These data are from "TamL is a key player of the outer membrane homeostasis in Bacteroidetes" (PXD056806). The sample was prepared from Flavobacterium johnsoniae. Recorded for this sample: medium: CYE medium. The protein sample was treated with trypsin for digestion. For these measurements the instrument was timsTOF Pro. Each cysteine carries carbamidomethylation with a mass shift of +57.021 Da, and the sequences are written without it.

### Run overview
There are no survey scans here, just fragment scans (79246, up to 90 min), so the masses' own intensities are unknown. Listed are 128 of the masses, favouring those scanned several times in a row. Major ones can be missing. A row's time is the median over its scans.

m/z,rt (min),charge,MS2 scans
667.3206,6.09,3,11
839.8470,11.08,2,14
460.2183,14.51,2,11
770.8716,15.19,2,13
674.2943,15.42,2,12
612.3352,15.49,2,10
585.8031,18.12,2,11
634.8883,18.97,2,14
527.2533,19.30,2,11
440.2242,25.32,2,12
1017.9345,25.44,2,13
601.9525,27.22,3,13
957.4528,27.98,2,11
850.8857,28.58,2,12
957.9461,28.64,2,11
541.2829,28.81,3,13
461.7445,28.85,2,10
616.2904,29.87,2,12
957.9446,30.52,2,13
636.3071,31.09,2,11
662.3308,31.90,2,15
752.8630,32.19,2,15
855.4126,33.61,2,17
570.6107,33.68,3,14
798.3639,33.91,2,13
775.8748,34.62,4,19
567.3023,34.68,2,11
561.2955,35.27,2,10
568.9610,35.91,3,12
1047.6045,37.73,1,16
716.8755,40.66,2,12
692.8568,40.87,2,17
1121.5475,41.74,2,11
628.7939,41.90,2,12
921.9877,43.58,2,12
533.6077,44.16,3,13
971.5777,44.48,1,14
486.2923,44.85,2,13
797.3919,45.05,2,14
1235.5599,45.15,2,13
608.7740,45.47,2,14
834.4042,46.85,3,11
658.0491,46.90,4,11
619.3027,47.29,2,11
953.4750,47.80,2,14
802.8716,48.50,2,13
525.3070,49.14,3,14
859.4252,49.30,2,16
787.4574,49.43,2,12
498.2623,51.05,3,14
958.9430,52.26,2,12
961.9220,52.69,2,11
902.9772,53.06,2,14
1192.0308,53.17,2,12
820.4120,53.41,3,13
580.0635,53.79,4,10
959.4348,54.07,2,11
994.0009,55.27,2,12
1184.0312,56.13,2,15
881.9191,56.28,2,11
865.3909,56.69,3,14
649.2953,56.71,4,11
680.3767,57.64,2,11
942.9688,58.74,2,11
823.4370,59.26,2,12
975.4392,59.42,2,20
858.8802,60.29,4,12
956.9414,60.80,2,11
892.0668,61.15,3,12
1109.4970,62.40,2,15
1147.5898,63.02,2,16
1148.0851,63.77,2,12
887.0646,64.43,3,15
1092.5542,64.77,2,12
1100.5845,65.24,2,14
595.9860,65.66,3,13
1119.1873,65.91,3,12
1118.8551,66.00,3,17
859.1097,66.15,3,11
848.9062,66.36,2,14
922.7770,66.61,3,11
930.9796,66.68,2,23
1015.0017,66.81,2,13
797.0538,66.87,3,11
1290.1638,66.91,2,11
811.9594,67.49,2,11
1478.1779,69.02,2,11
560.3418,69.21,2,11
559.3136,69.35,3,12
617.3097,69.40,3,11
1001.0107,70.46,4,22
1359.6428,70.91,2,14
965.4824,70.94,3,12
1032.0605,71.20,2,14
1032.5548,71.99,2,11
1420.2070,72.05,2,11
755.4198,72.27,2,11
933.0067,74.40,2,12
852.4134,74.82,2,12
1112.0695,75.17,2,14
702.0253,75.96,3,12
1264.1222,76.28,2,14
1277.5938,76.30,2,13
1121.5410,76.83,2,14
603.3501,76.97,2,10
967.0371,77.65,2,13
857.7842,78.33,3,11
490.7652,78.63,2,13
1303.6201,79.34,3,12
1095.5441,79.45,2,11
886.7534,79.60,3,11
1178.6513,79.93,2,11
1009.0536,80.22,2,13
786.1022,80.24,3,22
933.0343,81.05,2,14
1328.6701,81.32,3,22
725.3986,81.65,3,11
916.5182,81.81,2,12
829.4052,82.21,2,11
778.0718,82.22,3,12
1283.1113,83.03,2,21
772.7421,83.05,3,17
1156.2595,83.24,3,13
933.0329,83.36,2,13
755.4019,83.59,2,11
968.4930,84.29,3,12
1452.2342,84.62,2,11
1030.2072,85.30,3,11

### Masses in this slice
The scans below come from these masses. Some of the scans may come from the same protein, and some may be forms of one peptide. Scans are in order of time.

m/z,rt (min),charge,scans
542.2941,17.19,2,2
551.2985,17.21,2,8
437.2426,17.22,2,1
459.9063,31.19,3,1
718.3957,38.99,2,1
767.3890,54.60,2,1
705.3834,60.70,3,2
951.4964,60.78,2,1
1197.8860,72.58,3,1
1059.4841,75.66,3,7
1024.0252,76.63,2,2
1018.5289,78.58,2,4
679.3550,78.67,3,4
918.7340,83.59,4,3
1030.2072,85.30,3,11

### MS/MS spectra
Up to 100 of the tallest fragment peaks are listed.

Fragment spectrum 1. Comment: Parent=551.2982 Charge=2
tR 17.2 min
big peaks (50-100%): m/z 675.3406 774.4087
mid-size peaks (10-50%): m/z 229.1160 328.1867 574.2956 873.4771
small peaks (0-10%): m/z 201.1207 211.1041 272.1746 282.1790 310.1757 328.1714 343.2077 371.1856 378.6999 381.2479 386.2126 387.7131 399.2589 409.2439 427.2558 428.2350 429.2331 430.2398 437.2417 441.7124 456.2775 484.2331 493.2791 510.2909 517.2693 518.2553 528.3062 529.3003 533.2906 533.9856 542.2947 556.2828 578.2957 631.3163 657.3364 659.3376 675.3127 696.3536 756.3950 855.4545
Fragment annotation: 272.1746: y2 +PR, 343.2077: y3 +A, 430.2398: y4 +S, 517.2693: y5 +S, 574.2956: y6 +G, 675.3406: y7 +T, 774.4087: y8 +V, 387.7131: y8^2, 873.4771: y9 +V, 437.2417: y9^2, 229.1160: b2 +EV, 328.1867: b3 +V, 427.2558: b4 +V, 528.3062: b5 +T, 556.2828: y6-H2O, 657.3364: y7-H2O, 756.3950: y8-H2O, 378.6999: y8-H2O^2, 855.4545: y9-H2O, 428.2350: y9-H2O^2, 211.1041: b2-H2O, 310.1757: b3-H2O, 409.2439: b4-H2O, 510.2909: b5-H2O, 201.1207: a2, 399.2589: a4, 542.2947: prec-H2O^2
Likeliest peptide: EVVVTGSSAPR
Estimated probability: 0.99
Source protein: Outer membrane receptor proteins, mostly Fe transport (SAMN05444388_101690, A0A1M5H4G5)

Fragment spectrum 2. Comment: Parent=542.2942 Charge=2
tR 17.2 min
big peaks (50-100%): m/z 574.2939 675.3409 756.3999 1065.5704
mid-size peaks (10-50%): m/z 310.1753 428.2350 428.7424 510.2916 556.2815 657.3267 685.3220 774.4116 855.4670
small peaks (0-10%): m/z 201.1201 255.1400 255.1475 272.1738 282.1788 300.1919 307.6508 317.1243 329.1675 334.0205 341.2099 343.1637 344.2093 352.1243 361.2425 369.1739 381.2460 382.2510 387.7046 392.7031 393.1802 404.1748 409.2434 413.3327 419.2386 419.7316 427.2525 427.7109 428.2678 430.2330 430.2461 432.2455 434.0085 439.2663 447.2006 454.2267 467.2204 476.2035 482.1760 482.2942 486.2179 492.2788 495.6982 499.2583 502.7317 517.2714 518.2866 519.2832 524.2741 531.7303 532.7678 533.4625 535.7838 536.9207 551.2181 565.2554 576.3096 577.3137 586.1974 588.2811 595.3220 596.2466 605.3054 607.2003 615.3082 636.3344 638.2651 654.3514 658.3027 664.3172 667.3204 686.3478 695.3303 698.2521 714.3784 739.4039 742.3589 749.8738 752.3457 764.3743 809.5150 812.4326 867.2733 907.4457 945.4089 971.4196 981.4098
Fragment annotation: nothing assigned
Likeliest peptide: none found

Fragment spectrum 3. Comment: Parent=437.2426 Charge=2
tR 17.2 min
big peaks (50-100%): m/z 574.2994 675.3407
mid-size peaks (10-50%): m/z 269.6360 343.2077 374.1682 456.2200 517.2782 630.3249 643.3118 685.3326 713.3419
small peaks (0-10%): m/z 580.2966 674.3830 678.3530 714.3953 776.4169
Against scan 1, the neutral mass is about 228.11 Da lighter. Recurring here: that scan's y3, y5, y6 and y7.
Fragment annotation: 343.2077: y3 +APR, 517.2782: y5 +SS, 574.2994: y6 +G, 675.3407: y7 +T
Likeliest peptide: VVTGSSAPR
Estimated probability: 0.99
Source protein: Outer membrane receptor proteins, mostly Fe transport (SAMN05444388_101690, A0A1M5H4G5)

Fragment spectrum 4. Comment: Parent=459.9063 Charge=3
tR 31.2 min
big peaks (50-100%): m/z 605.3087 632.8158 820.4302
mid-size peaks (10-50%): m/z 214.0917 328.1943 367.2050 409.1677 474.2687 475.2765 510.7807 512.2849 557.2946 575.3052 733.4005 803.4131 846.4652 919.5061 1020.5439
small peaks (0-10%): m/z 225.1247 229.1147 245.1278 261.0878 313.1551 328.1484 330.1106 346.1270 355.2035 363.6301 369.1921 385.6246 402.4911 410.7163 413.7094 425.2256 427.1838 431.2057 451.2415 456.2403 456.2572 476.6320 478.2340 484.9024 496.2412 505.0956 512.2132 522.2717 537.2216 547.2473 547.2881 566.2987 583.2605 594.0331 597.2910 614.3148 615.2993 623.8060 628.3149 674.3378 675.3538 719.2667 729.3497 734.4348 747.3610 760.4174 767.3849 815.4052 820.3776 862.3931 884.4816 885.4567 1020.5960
Fragment annotation: 474.2687: y4, 605.3087: y5 +M, 733.4005: y6 +K, 367.2050: y6^2, 820.4302: y7 +S, 410.7163: y7^2, 919.5061: y8 +V, 1020.5439: y9 +T, 510.7807: y9^2, 575.3052: y10^2 +E, 632.8158: y11^2 +D, 229.1147: b2 +LD, 328.1943: y3-NH3, 456.2572: y4-H2O, 803.4131: y7-NH3, 451.2415: y8-H2O^2, 566.2987: y10-H2O^2, 623.8060: y11-H2O^2, 346.1270: internal DET
Likeliest peptide: LDETVSKMEAVR
Estimated probability: 0.99
Source protein: Outer membrane receptor proteins, mostly Fe transport (SAMN05444388_101690, A0A1M5H4G5)

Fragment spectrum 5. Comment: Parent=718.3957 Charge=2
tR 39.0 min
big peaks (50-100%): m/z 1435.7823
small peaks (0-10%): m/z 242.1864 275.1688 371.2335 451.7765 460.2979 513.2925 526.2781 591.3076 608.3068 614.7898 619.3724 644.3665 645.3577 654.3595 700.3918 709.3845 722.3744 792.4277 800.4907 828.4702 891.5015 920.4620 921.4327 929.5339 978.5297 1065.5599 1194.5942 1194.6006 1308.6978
Fragment annotation: 275.1688: y3 +GAK, 608.3068: y6 +TTM, 792.4277: y8 +AI, 891.5015: y9 +V, 978.5297: y10 +S, 1065.5599: y11 +S, 1194.6006: y12 +E, 654.3595: y13^2 +L, 242.1864: b2 +KL, 371.2335: b3 +E, 644.3665: b6 +SSV, 828.4702: b8 +AI, 929.5339: b9 +T, 800.4907: a8, 709.3845: prec-H2O^2, 1435.7823: prec
Likeliest peptide: KLESSVAITTMGAK
Estimated probability: 0.99
Source protein: Outer membrane receptor proteins, mostly Fe transport (SAMN05444388_101690, A0A1M5H4G5)

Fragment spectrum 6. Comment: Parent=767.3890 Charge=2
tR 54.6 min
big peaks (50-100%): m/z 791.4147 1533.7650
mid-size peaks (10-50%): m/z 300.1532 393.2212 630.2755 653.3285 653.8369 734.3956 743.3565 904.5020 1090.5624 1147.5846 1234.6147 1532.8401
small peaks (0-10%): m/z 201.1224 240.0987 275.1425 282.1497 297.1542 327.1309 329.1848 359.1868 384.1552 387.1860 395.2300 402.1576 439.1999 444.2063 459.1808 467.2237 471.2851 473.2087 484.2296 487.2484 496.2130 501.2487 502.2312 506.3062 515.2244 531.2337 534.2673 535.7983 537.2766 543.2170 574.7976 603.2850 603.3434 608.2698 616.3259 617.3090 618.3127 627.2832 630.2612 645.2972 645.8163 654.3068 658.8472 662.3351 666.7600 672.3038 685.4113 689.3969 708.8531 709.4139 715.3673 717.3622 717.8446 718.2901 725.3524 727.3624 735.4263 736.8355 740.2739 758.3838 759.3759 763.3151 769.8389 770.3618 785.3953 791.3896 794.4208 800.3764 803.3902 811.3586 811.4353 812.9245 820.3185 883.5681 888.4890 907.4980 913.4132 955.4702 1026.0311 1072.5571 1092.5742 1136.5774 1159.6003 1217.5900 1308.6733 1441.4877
Fragment annotation: 393.2212: y3 +FAR, 506.3062: y4 +L, 734.3956: y6 +NN, 791.4147: y7 +G, 904.5020: y8 +I, 1090.5624: y10 +GE, 1147.5846: y11 +G, 1234.6147: y12 +S, 653.3285: y13^2 +A, 717.8446: y14^2 +E, 300.1532: b3 +VEA, 387.1860: b4 +S, 444.2063: b5 +G, 630.2755: b7 +GE, 743.3565: b8 +I, 800.3764: b9 +G, 717.3622: y6-NH3, 1072.5571: y10-H2O, 537.2766: y10-NH3^2, 1217.5900: y12-NH3, 708.8531: y14-H2O^2, 725.3524: b8-H2O, 201.1224: a2, 758.3838: prec-H2O^2, 1533.7650: prec
Likeliest peptide: VEASGGEIGNNLFAR
Estimated probability: 0.99
Source protein: Outer membrane receptor proteins, mostly Fe transport (SAMN05444388_101690, A0A1M5H4G5)

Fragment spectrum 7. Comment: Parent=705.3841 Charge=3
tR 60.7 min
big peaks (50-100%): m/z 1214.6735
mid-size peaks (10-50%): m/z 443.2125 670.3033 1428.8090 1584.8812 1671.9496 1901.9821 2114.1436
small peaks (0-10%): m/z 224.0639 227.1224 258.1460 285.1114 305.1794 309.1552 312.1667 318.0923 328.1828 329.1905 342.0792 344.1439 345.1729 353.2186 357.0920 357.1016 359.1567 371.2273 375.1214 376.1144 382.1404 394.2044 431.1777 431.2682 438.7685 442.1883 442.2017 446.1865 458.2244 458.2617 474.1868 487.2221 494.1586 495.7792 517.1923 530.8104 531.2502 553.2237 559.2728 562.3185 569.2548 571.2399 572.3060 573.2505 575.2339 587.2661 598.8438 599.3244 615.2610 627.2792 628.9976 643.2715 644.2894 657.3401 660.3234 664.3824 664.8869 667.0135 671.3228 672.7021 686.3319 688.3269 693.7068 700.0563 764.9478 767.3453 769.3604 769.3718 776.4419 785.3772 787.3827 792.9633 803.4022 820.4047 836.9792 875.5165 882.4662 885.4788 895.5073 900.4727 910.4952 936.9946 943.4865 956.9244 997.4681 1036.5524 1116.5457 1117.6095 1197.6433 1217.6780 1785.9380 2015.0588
Fragment annotation: 305.1794: y3 +TGK, 562.3185: y5 +KE, 776.4419: y7 +TL, 875.5165: y8 +V, 530.8104: y10^2 +AN, 1117.6095: y11 +G, 1214.6735: y12 +P, 664.3824: y13^2 +I, 1428.8090: y14 +T, 1584.8812: y16 +GV, 792.9633: y16^2, 1671.9496: y17 +S, 1901.9821: y19 +DD, 2015.0588: y20 +L, 328.1828: b3 +VLD, 443.2125: b4 +D, 587.2661: b6 +SG, 686.3319: b7 +V, 787.3827: b8 +T, 900.4727: b9 +I, 1197.6433: y12-NH3, 598.8438: y12-H2O^2, 599.3244: y12-NH3^2, 885.4788: y18-NH3^2, 569.2548: b6-H2O, 769.3718: b8-H2O, 882.4662: b9-H2O, 559.2728: a6, 2114.1436: prec, 258.1460: internal KE, 318.0923: internal DDS, 344.1439: internal LDD, 353.2186: internal LKE-H2O, 359.1567: internal DSGV, 371.2273: internal LKE, 431.1777: internal LDDS
Likeliest peptide: VLDDSGVTIPGANVTLKETGK
Estimated probability: 0.99
Source protein: Outer membrane receptor proteins, mostly Fe transport (SAMN05444388_101690, A0A1M5H4G5)

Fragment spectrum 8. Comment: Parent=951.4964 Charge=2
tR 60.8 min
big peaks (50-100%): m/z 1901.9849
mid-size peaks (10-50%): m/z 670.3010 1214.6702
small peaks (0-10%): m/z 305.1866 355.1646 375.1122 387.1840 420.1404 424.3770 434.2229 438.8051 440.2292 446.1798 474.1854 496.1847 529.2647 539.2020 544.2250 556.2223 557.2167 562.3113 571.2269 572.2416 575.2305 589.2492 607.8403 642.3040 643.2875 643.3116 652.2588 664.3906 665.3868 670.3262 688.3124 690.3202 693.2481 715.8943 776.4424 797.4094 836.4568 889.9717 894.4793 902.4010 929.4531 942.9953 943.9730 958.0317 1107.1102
Against scan 7, the neutral mass is about 212.15 Da lighter. Recurring here: that scan's y3, y5, y7, y12 and y13^2. Shifted by that mass: that scan's b6 to 375.1122 (b4 here), b7 to 474.1854 (b5 here), b8 to 575.2305 (b6 here), b9 to 688.3124 (b7 here).
Fragment annotation: 305.1866: y3 +TGK, 434.2229: y4 +E, 562.3113: y5 +K, 776.4424: y7 +TL, 1214.6702: y12, 607.8403: y12^2, 664.3906: y13^2 +I, 836.4568: y17^2, 375.1122: b4, 474.1854: b5 +V, 575.2305: b6 +T, 688.3124: b7 +I, 557.2167: b6-H2O, 670.3010: b7-H2O, 942.9953: prec-NH3^2, 1901.9849: prec
Likeliest peptide: DDSGVTIPGANVTLKETGK
Estimated probability: 0.99
Source protein: Outer membrane receptor proteins, mostly Fe transport (SAMN05444388_101690, A0A1M5H4G5)

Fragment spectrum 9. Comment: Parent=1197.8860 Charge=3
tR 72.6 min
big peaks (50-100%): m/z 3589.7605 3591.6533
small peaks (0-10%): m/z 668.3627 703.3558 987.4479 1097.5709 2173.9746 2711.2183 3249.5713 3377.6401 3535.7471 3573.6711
Fragment annotation: 1097.5709: y10, 703.3558: b7, 987.4479: b19^2, 2173.9746: b21 +EA, 3591.6533: prec
Likeliest peptide: ETGKSTVTDENGGYSFSNVEAGTYTIMATNVGYK
Estimated probability: 0.60
Source protein: Outer membrane receptor proteins, mostly Fe transport (SAMN05444388_101690, A0A1M5H4G5), if the peptide is right

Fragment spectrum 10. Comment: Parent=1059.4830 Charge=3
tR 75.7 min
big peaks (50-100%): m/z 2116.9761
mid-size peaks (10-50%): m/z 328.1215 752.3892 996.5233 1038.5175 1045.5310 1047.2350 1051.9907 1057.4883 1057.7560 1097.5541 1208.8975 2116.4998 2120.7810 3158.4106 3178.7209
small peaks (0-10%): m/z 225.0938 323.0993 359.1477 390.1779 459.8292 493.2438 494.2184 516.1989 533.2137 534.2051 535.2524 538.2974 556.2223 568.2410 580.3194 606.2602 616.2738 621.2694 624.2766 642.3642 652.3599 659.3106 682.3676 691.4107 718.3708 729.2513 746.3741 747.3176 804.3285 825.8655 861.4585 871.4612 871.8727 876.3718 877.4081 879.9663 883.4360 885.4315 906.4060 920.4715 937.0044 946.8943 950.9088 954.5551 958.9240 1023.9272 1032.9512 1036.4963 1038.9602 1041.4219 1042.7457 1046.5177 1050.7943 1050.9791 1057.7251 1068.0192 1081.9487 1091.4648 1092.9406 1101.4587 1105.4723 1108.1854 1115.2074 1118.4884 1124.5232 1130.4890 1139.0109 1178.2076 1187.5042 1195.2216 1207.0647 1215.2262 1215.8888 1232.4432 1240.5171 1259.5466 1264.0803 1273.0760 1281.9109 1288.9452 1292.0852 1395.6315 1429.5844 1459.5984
Fragment annotation: 580.3194: y5, 752.3892: y7 +AT, 883.4360: y8 +M, 996.5233: y9 +I, 1097.5541: y10 +T, 747.3176: b7, 804.3285: b8 +G, 1459.5984: b14, 1068.0192: y20-H2O^2, 1207.0647: y23-NH3^2, 1264.0803: y24-NH3^2, 1240.5171: b12-H2O
Likeliest peptide: STVTDENGGYSFSNVEAGTYTIMATNVGYK
Estimated probability: 0.90
Source protein: Outer membrane receptor proteins, mostly Fe transport (SAMN05444388_101690, A0A1M5H4G5)

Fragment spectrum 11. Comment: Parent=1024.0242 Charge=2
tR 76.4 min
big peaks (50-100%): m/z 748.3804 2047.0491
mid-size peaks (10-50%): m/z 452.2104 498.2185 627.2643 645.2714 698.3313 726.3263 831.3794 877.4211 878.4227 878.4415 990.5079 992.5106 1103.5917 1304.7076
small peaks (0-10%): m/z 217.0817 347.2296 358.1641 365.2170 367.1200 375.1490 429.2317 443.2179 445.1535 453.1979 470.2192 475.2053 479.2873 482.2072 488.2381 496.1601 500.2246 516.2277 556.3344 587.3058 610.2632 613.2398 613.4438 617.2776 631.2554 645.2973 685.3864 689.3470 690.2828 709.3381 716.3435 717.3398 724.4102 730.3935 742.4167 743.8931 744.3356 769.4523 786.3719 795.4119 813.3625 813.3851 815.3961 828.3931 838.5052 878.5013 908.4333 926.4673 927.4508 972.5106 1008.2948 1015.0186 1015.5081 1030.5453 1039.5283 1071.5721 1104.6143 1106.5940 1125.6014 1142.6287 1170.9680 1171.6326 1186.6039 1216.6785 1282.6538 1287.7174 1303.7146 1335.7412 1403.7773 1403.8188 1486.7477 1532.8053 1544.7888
Fragment annotation: 347.2296: y3 +SLK, 748.3804: y7, 877.4211: y8 +E, 990.5079: y9 +L, 1103.5917: y10 +L, 1216.6785: y11 +L, 1303.7146: y12 +S, 516.2277: b5, 645.2714: b6 +E, 744.3356: b7 +V, 831.3794: b8 +S, 972.5106: y9-H2O, 498.2185: b5-H2O, 627.2643: b6-H2O, 726.3263: b7-H2O, 813.3625: b8-H2O, 1039.5283: b10-H2O, 617.2776: a6, 716.3435: a7, 1015.0186: prec-H2O^2, 1015.5081: prec-NH3^2, 2047.0491: prec, 429.2317: internal SIEV, 1304.7076: y12 M+1
Likeliest peptide: EGESIEVSLLLEGESQSLK
Estimated probability: 0.99
Source protein: Outer membrane receptor proteins, mostly Fe transport (SAMN05444388_101690, A0A1M5H4G5)

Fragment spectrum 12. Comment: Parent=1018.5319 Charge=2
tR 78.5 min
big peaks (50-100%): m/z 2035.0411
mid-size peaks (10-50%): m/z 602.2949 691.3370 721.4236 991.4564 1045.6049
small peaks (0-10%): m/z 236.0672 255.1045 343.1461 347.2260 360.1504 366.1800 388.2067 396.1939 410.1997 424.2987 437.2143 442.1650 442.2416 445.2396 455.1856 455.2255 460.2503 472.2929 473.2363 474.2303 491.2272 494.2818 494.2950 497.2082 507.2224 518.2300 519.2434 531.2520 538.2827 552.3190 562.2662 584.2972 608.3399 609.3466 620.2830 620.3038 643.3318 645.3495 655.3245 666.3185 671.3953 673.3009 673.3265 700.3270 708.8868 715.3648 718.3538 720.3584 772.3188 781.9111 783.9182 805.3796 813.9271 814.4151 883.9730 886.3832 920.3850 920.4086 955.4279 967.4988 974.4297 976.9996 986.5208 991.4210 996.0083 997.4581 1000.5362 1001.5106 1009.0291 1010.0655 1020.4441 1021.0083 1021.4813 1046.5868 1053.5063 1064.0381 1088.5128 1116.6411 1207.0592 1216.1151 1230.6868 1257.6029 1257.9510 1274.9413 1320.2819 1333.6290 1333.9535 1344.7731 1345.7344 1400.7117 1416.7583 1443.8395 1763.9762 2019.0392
Fragment annotation: 347.2260: y3 +ISK, 494.2950: y4 +F, 608.3399: y5 +N, 721.4236: y6 +I, 1045.6049: y10, 1116.6411: y11 +A, 1230.6868: y12 +N, 1416.7583: y14 +AN(deam), 708.8868: y14^2, 360.1504: b5, 473.2363: b6 +I, 620.3038: b7 +F, 691.3370: b8 +A, 920.4086: b10 +N(deam)N, 991.4564: b11 +A, 1088.5128: b12 +P, 255.1045: b4-H2O, 455.2255: b6-H2O, 602.2949: b7-H2O, 673.3265: b8-H2O, 974.4297: b11-NH3, 445.2396: a6
Likeliest peptide: GGSASIFAN(deam)NAPGGIINFISK
Estimated probability: 0.85
Also possible: GGSASIFANN(deam)APGGIINFISK - 0.10
Source protein: Outer membrane receptor proteins, mostly Fe transport (SAMN05444388_101690, A0A1M5H4G5)

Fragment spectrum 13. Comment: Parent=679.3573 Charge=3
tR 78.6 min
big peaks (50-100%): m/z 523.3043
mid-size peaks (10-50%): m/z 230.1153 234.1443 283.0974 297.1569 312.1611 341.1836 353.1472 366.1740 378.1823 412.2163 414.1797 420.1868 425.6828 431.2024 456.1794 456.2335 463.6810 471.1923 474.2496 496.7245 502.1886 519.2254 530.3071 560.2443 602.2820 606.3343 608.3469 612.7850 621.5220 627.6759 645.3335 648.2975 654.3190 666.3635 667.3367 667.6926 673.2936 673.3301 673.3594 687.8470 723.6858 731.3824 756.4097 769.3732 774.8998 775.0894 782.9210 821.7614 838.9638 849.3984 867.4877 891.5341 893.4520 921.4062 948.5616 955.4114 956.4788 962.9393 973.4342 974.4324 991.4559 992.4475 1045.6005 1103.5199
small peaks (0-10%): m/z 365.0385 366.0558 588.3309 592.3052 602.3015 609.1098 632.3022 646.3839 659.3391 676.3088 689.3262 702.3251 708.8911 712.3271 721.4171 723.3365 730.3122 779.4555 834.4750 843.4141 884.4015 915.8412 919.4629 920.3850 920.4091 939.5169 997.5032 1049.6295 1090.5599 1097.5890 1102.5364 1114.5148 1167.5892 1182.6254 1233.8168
Fragment annotation: 234.1443: y2 +SK, 608.3469: y5 +NFI, 721.4171: y6 +I, 891.5341: y8 +GI, 948.5616: y9 +G, 1045.6005: y10 +P, 523.3043: y10^2, 673.3594: y13^2 +NN(deam)A, 708.8911: y14^2 +A, 838.9638: y16^2 +IF, 920.4091: b10, 991.4559: b11 +A, 602.3015: b7-H2O, 673.3301: b8-H2O, 973.4342: b11-H2O, 974.4324: b11-NH3
Likeliest peptide: GGSASIFANN(deam)APGGIINFISK
Estimated probability: 0.50
Also possible: GGSASIFAN(deam)NAPGGIINFISK - 0.45
Source protein: Outer membrane receptor proteins, mostly Fe transport (SAMN05444388_101690, A0A1M5H4G5)

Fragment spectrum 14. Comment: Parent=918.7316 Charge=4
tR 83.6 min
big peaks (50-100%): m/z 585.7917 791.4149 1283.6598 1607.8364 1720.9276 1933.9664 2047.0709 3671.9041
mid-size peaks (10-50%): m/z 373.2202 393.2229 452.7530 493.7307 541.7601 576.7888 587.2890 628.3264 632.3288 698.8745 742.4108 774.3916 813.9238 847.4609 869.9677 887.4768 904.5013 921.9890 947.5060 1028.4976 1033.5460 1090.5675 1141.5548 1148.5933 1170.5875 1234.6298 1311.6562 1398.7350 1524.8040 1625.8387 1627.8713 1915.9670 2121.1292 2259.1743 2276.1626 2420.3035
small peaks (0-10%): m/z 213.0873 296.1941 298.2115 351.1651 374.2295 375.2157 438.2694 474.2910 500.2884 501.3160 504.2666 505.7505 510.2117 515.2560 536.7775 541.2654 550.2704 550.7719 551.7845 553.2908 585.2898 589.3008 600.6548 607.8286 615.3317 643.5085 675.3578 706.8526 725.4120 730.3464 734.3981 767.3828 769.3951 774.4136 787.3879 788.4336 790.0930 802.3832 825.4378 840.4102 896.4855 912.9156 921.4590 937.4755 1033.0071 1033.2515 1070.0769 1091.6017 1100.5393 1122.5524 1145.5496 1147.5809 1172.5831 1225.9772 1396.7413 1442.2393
Against scan 6, the neutral mass is about 2138.13 Da heavier. The peaks in common include scan 6's y3, y6, y7, y8, y10, y11 and y12.
Fragment annotation: 393.2229: y3 +FAR, 734.3981: y6 +NNL, 791.4149: y7 +G, 904.5013: y8 +I, 452.7530: y8^2, 1033.5460: y9 +E, 1090.5675: y10 +G, 1147.5809: y11 +G, 1234.6298: y12 +S, 767.3828: y15^2 +VEA, 1933.9664: y19, 2047.0709: y20 +I, 2276.1626: y22 +QT, 585.2898: b5, 840.4102: b8 +APS, 1028.4976: b10 +ST, 550.2704: b11^2 +A, 1170.5875: b12 +A, 585.7917: b12^2, 1283.6598: b13 +L, 1396.7413: b14 +L, 698.8745: b14^2, 1524.8040: b15 +Q, 1625.8387: b16 +T, 869.9677: b17^2 +I, 1070.0769: b21^2, 375.2157: y3-H2O, 774.3916: y7-NH3, 887.4768: y8-NH3, 536.7775: y10-H2O^2, 1915.9670: y19-H2O, 2259.1743: y22-NH3, 505.7505: b10-H2O^2, 541.2654: b11-H2O^2, 541.7601: b11-NH3^2, 576.7888: b12-H2O^2, 1607.8364: b16-H2O, 1720.9276: b17-H2O, 2121.1292: b21-H2O, 2420.3035: b24-H2O, 1311.6562: b27-NH3^2, 3671.9041: prec, 298.2115: internal ALL, 500.2884: internal PGFVV, 550.7719: b11^2 M+1, 1148.5933: y11 M+1
Likeliest peptide: AIEDRAPSSTAALLQTIPGFVVEASGGEIGNNLFAR
Estimated probability: 0.99
Source protein: Outer membrane receptor proteins, mostly Fe transport (SAMN05444388_101690, A0A1M5H4G5)

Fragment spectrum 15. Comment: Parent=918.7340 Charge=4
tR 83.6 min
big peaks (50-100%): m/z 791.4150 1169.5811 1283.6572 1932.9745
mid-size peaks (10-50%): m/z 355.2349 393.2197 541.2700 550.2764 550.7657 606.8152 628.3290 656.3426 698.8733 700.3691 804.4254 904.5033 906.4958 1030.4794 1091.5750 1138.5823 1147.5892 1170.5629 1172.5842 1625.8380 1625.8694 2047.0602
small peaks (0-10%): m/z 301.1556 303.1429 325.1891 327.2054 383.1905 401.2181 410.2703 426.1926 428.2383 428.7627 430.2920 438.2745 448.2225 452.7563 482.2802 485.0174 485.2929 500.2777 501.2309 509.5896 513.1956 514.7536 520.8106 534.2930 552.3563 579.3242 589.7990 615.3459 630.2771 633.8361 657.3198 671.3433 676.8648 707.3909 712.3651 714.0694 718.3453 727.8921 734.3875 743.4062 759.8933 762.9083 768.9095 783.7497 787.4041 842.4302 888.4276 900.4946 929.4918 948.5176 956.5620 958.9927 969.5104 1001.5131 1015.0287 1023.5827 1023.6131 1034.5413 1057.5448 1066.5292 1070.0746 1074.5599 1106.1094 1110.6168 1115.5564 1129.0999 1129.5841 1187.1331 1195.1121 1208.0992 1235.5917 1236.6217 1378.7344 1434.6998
The same precursor as scan 14 and at about the same time. The peaks in common include that scan's b21^2, y3, y6, y7, y8, y8^2, y11 and y20.
Fragment annotation: 393.2197: y3 +FAR, 734.3875: y6 +NNL, 791.4150: y7 +G, 904.5033: y8 +I, 452.7563: y8^2, 1147.5892: y11 +GGE, 1434.6998: y14 +EAS, 2047.0602: y20, 1074.5599: y21^2 +T, 1138.5823: y22^2 +Q, 1195.1121: y23^2 +L, 656.3426: b6, 514.7536: b10^2, 550.2764: b11^2 +A, 1170.5629: b12 +A, 1283.6572: b13 +L, 698.8733: b14^2 +L, 762.9083: b15^2 +Q, 1625.8380: b16 +T, 1070.0746: b21^2, 1129.5841: y11-H2O, 958.9927: y19-NH3^2, 1015.0287: y20-H2O^2, 541.2700: b11-H2O^2, 1378.7344: b14-H2O, 804.4254: b16-H2O^2, 1110.6168: b22-H2O^2, 355.2349: internal LLQ, 401.2181: internal PGFV
Likeliest peptide: AIEDRAPSSTAALLQTIPGFVVEASGGEIGNNLFAR
Estimated probability: 0.90
Source protein: Outer membrane receptor proteins, mostly Fe transport (SAMN05444388_101690, A0A1M5H4G5)

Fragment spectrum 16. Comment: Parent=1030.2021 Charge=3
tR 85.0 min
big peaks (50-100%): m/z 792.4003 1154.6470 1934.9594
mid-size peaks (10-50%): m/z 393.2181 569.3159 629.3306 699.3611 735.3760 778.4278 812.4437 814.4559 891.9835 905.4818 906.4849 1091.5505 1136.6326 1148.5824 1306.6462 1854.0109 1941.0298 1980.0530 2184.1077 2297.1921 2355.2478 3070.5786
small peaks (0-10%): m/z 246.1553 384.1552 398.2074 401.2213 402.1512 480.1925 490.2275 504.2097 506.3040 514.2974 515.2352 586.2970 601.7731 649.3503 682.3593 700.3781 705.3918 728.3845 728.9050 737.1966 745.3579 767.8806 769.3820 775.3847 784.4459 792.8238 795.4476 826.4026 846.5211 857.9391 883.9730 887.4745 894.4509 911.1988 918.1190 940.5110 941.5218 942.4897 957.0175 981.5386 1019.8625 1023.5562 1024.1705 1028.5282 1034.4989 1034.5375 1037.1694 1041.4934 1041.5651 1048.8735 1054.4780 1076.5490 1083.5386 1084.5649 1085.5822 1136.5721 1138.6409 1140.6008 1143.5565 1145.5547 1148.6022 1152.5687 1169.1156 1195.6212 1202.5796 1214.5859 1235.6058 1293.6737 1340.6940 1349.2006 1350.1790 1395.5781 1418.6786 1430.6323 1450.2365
Fragment annotation: 246.1553: y2 +AR, 393.2181: y3 +F, 506.3040: y4 +L, 735.3760: y6 +NN(deam), 792.4003: y7 +G, 905.4818: y8 +I, 1034.5375: y9 +E, 1091.5505: y10 +G, 1148.5824: y11 +G, 1235.6058: y12 +S, 1306.6462: y13 +A, 767.8806: y15^2 +VE, 1934.9594: y19, 1195.6212: y23^2, 699.3611: b8, 812.4437: b9 +L, 940.5110: b10 +Q, 1041.5651: b11 +T, 1154.6470: b12 +I, 1854.0109: b19, 1941.0298: b20 +S, 2184.1077: b23 +GGE, 2297.1921: b24 +I, 775.3847: y7-NH3, 1418.6786: y14-NH3, 1023.5562: b11-H2O, 1136.6326: b12-H2O, 1980.0530: b21-H2O, 401.2213: internal PGFV, 490.2275: internal NN(deam)LF, 629.3306: internal PGFVVE
Likeliest peptide: APSSTAALLQTIPGFVVEASGGEIGNN(deam)LFAR
Estimated probability: 0.65
Also possible: APSSTAALLQTIPGFVVEASGGEIGN(deam)NLFAR - 0.35
Source protein: Outer membrane receptor proteins, mostly Fe transport (SAMN05444388_101690, A0A1M5H4G5)

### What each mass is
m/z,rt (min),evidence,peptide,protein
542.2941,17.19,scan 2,not assigned,-
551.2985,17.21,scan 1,EVVVTGSSAPR,"Outer membrane receptor proteins, mostly Fe transport (A0A1M5H4G5)"
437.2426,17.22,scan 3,VVTGSSAPR,"Outer membrane receptor proteins, mostly Fe transport (A0A1M5H4G5)"
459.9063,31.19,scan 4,LDETVSKMEAVR,"Outer membrane receptor proteins, mostly Fe transport (A0A1M5H4G5)"
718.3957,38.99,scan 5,KLESSVAITTMGAK,"Outer membrane receptor proteins, mostly Fe transport (A0A1M5H4G5)"
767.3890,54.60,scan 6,VEASGGEIGNNLFAR,"Outer membrane receptor proteins, mostly Fe transport (A0A1M5H4G5)"
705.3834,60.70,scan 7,VLDDSGVTIPGANVTLKETGK,"Outer membrane receptor proteins, mostly Fe transport (A0A1M5H4G5)"
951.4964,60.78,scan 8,DDSGVTIPGANVTLKETGK,"Outer membrane receptor proteins, mostly Fe transport (A0A1M5H4G5)"
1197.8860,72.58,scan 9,ETGKSTVTDENGGYSFSNVEAGTYTIMATNVGYK (uncertain),"Outer membrane receptor proteins, mostly Fe transport (A0A1M5H4G5), if the peptide is right"
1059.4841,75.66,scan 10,STVTDENGGYSFSNVEAGTYTIMATNVGYK,"Outer membrane receptor proteins, mostly Fe transport (A0A1M5H4G5)"
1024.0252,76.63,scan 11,EGESIEVSLLLEGESQSLK,"Outer membrane receptor proteins, mostly Fe transport (A0A1M5H4G5)"
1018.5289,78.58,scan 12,GGSASIFAN(deam)NAPGGIINFISK (site uncertain),"Outer membrane receptor proteins, mostly Fe transport (A0A1M5H4G5)"
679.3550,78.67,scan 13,GGSASIFANN(deam)APGGIINFISK (site uncertain),"Outer membrane receptor proteins, mostly Fe transport (A0A1M5H4G5)"
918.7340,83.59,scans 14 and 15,AIEDRAPSSTAALLQTIPGFVVEASGGEIGNNLFAR,"Outer membrane receptor proteins, mostly Fe transport (A0A1M5H4G5)"
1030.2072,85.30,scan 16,APSSTAALLQTIPGFVVEASGGEIGNN(deam)LFAR (site uncertain),"Outer membrane receptor proteins, mostly Fe transport (A0A1M5H4G5)"

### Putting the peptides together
- Scans 1, 3, 4, 5, 6, 7, 8, 10, 11, 12, 13, 14, 15 and 16: 12 peptides of Outer membrane receptor proteins, mostly Fe transport (SAMN05444388_101690, A0A1M5H4G5). These scans cover residues 36-86, 96-125, 127-176 and 213-245 of its 879 residues. Scan 9 may belong here too.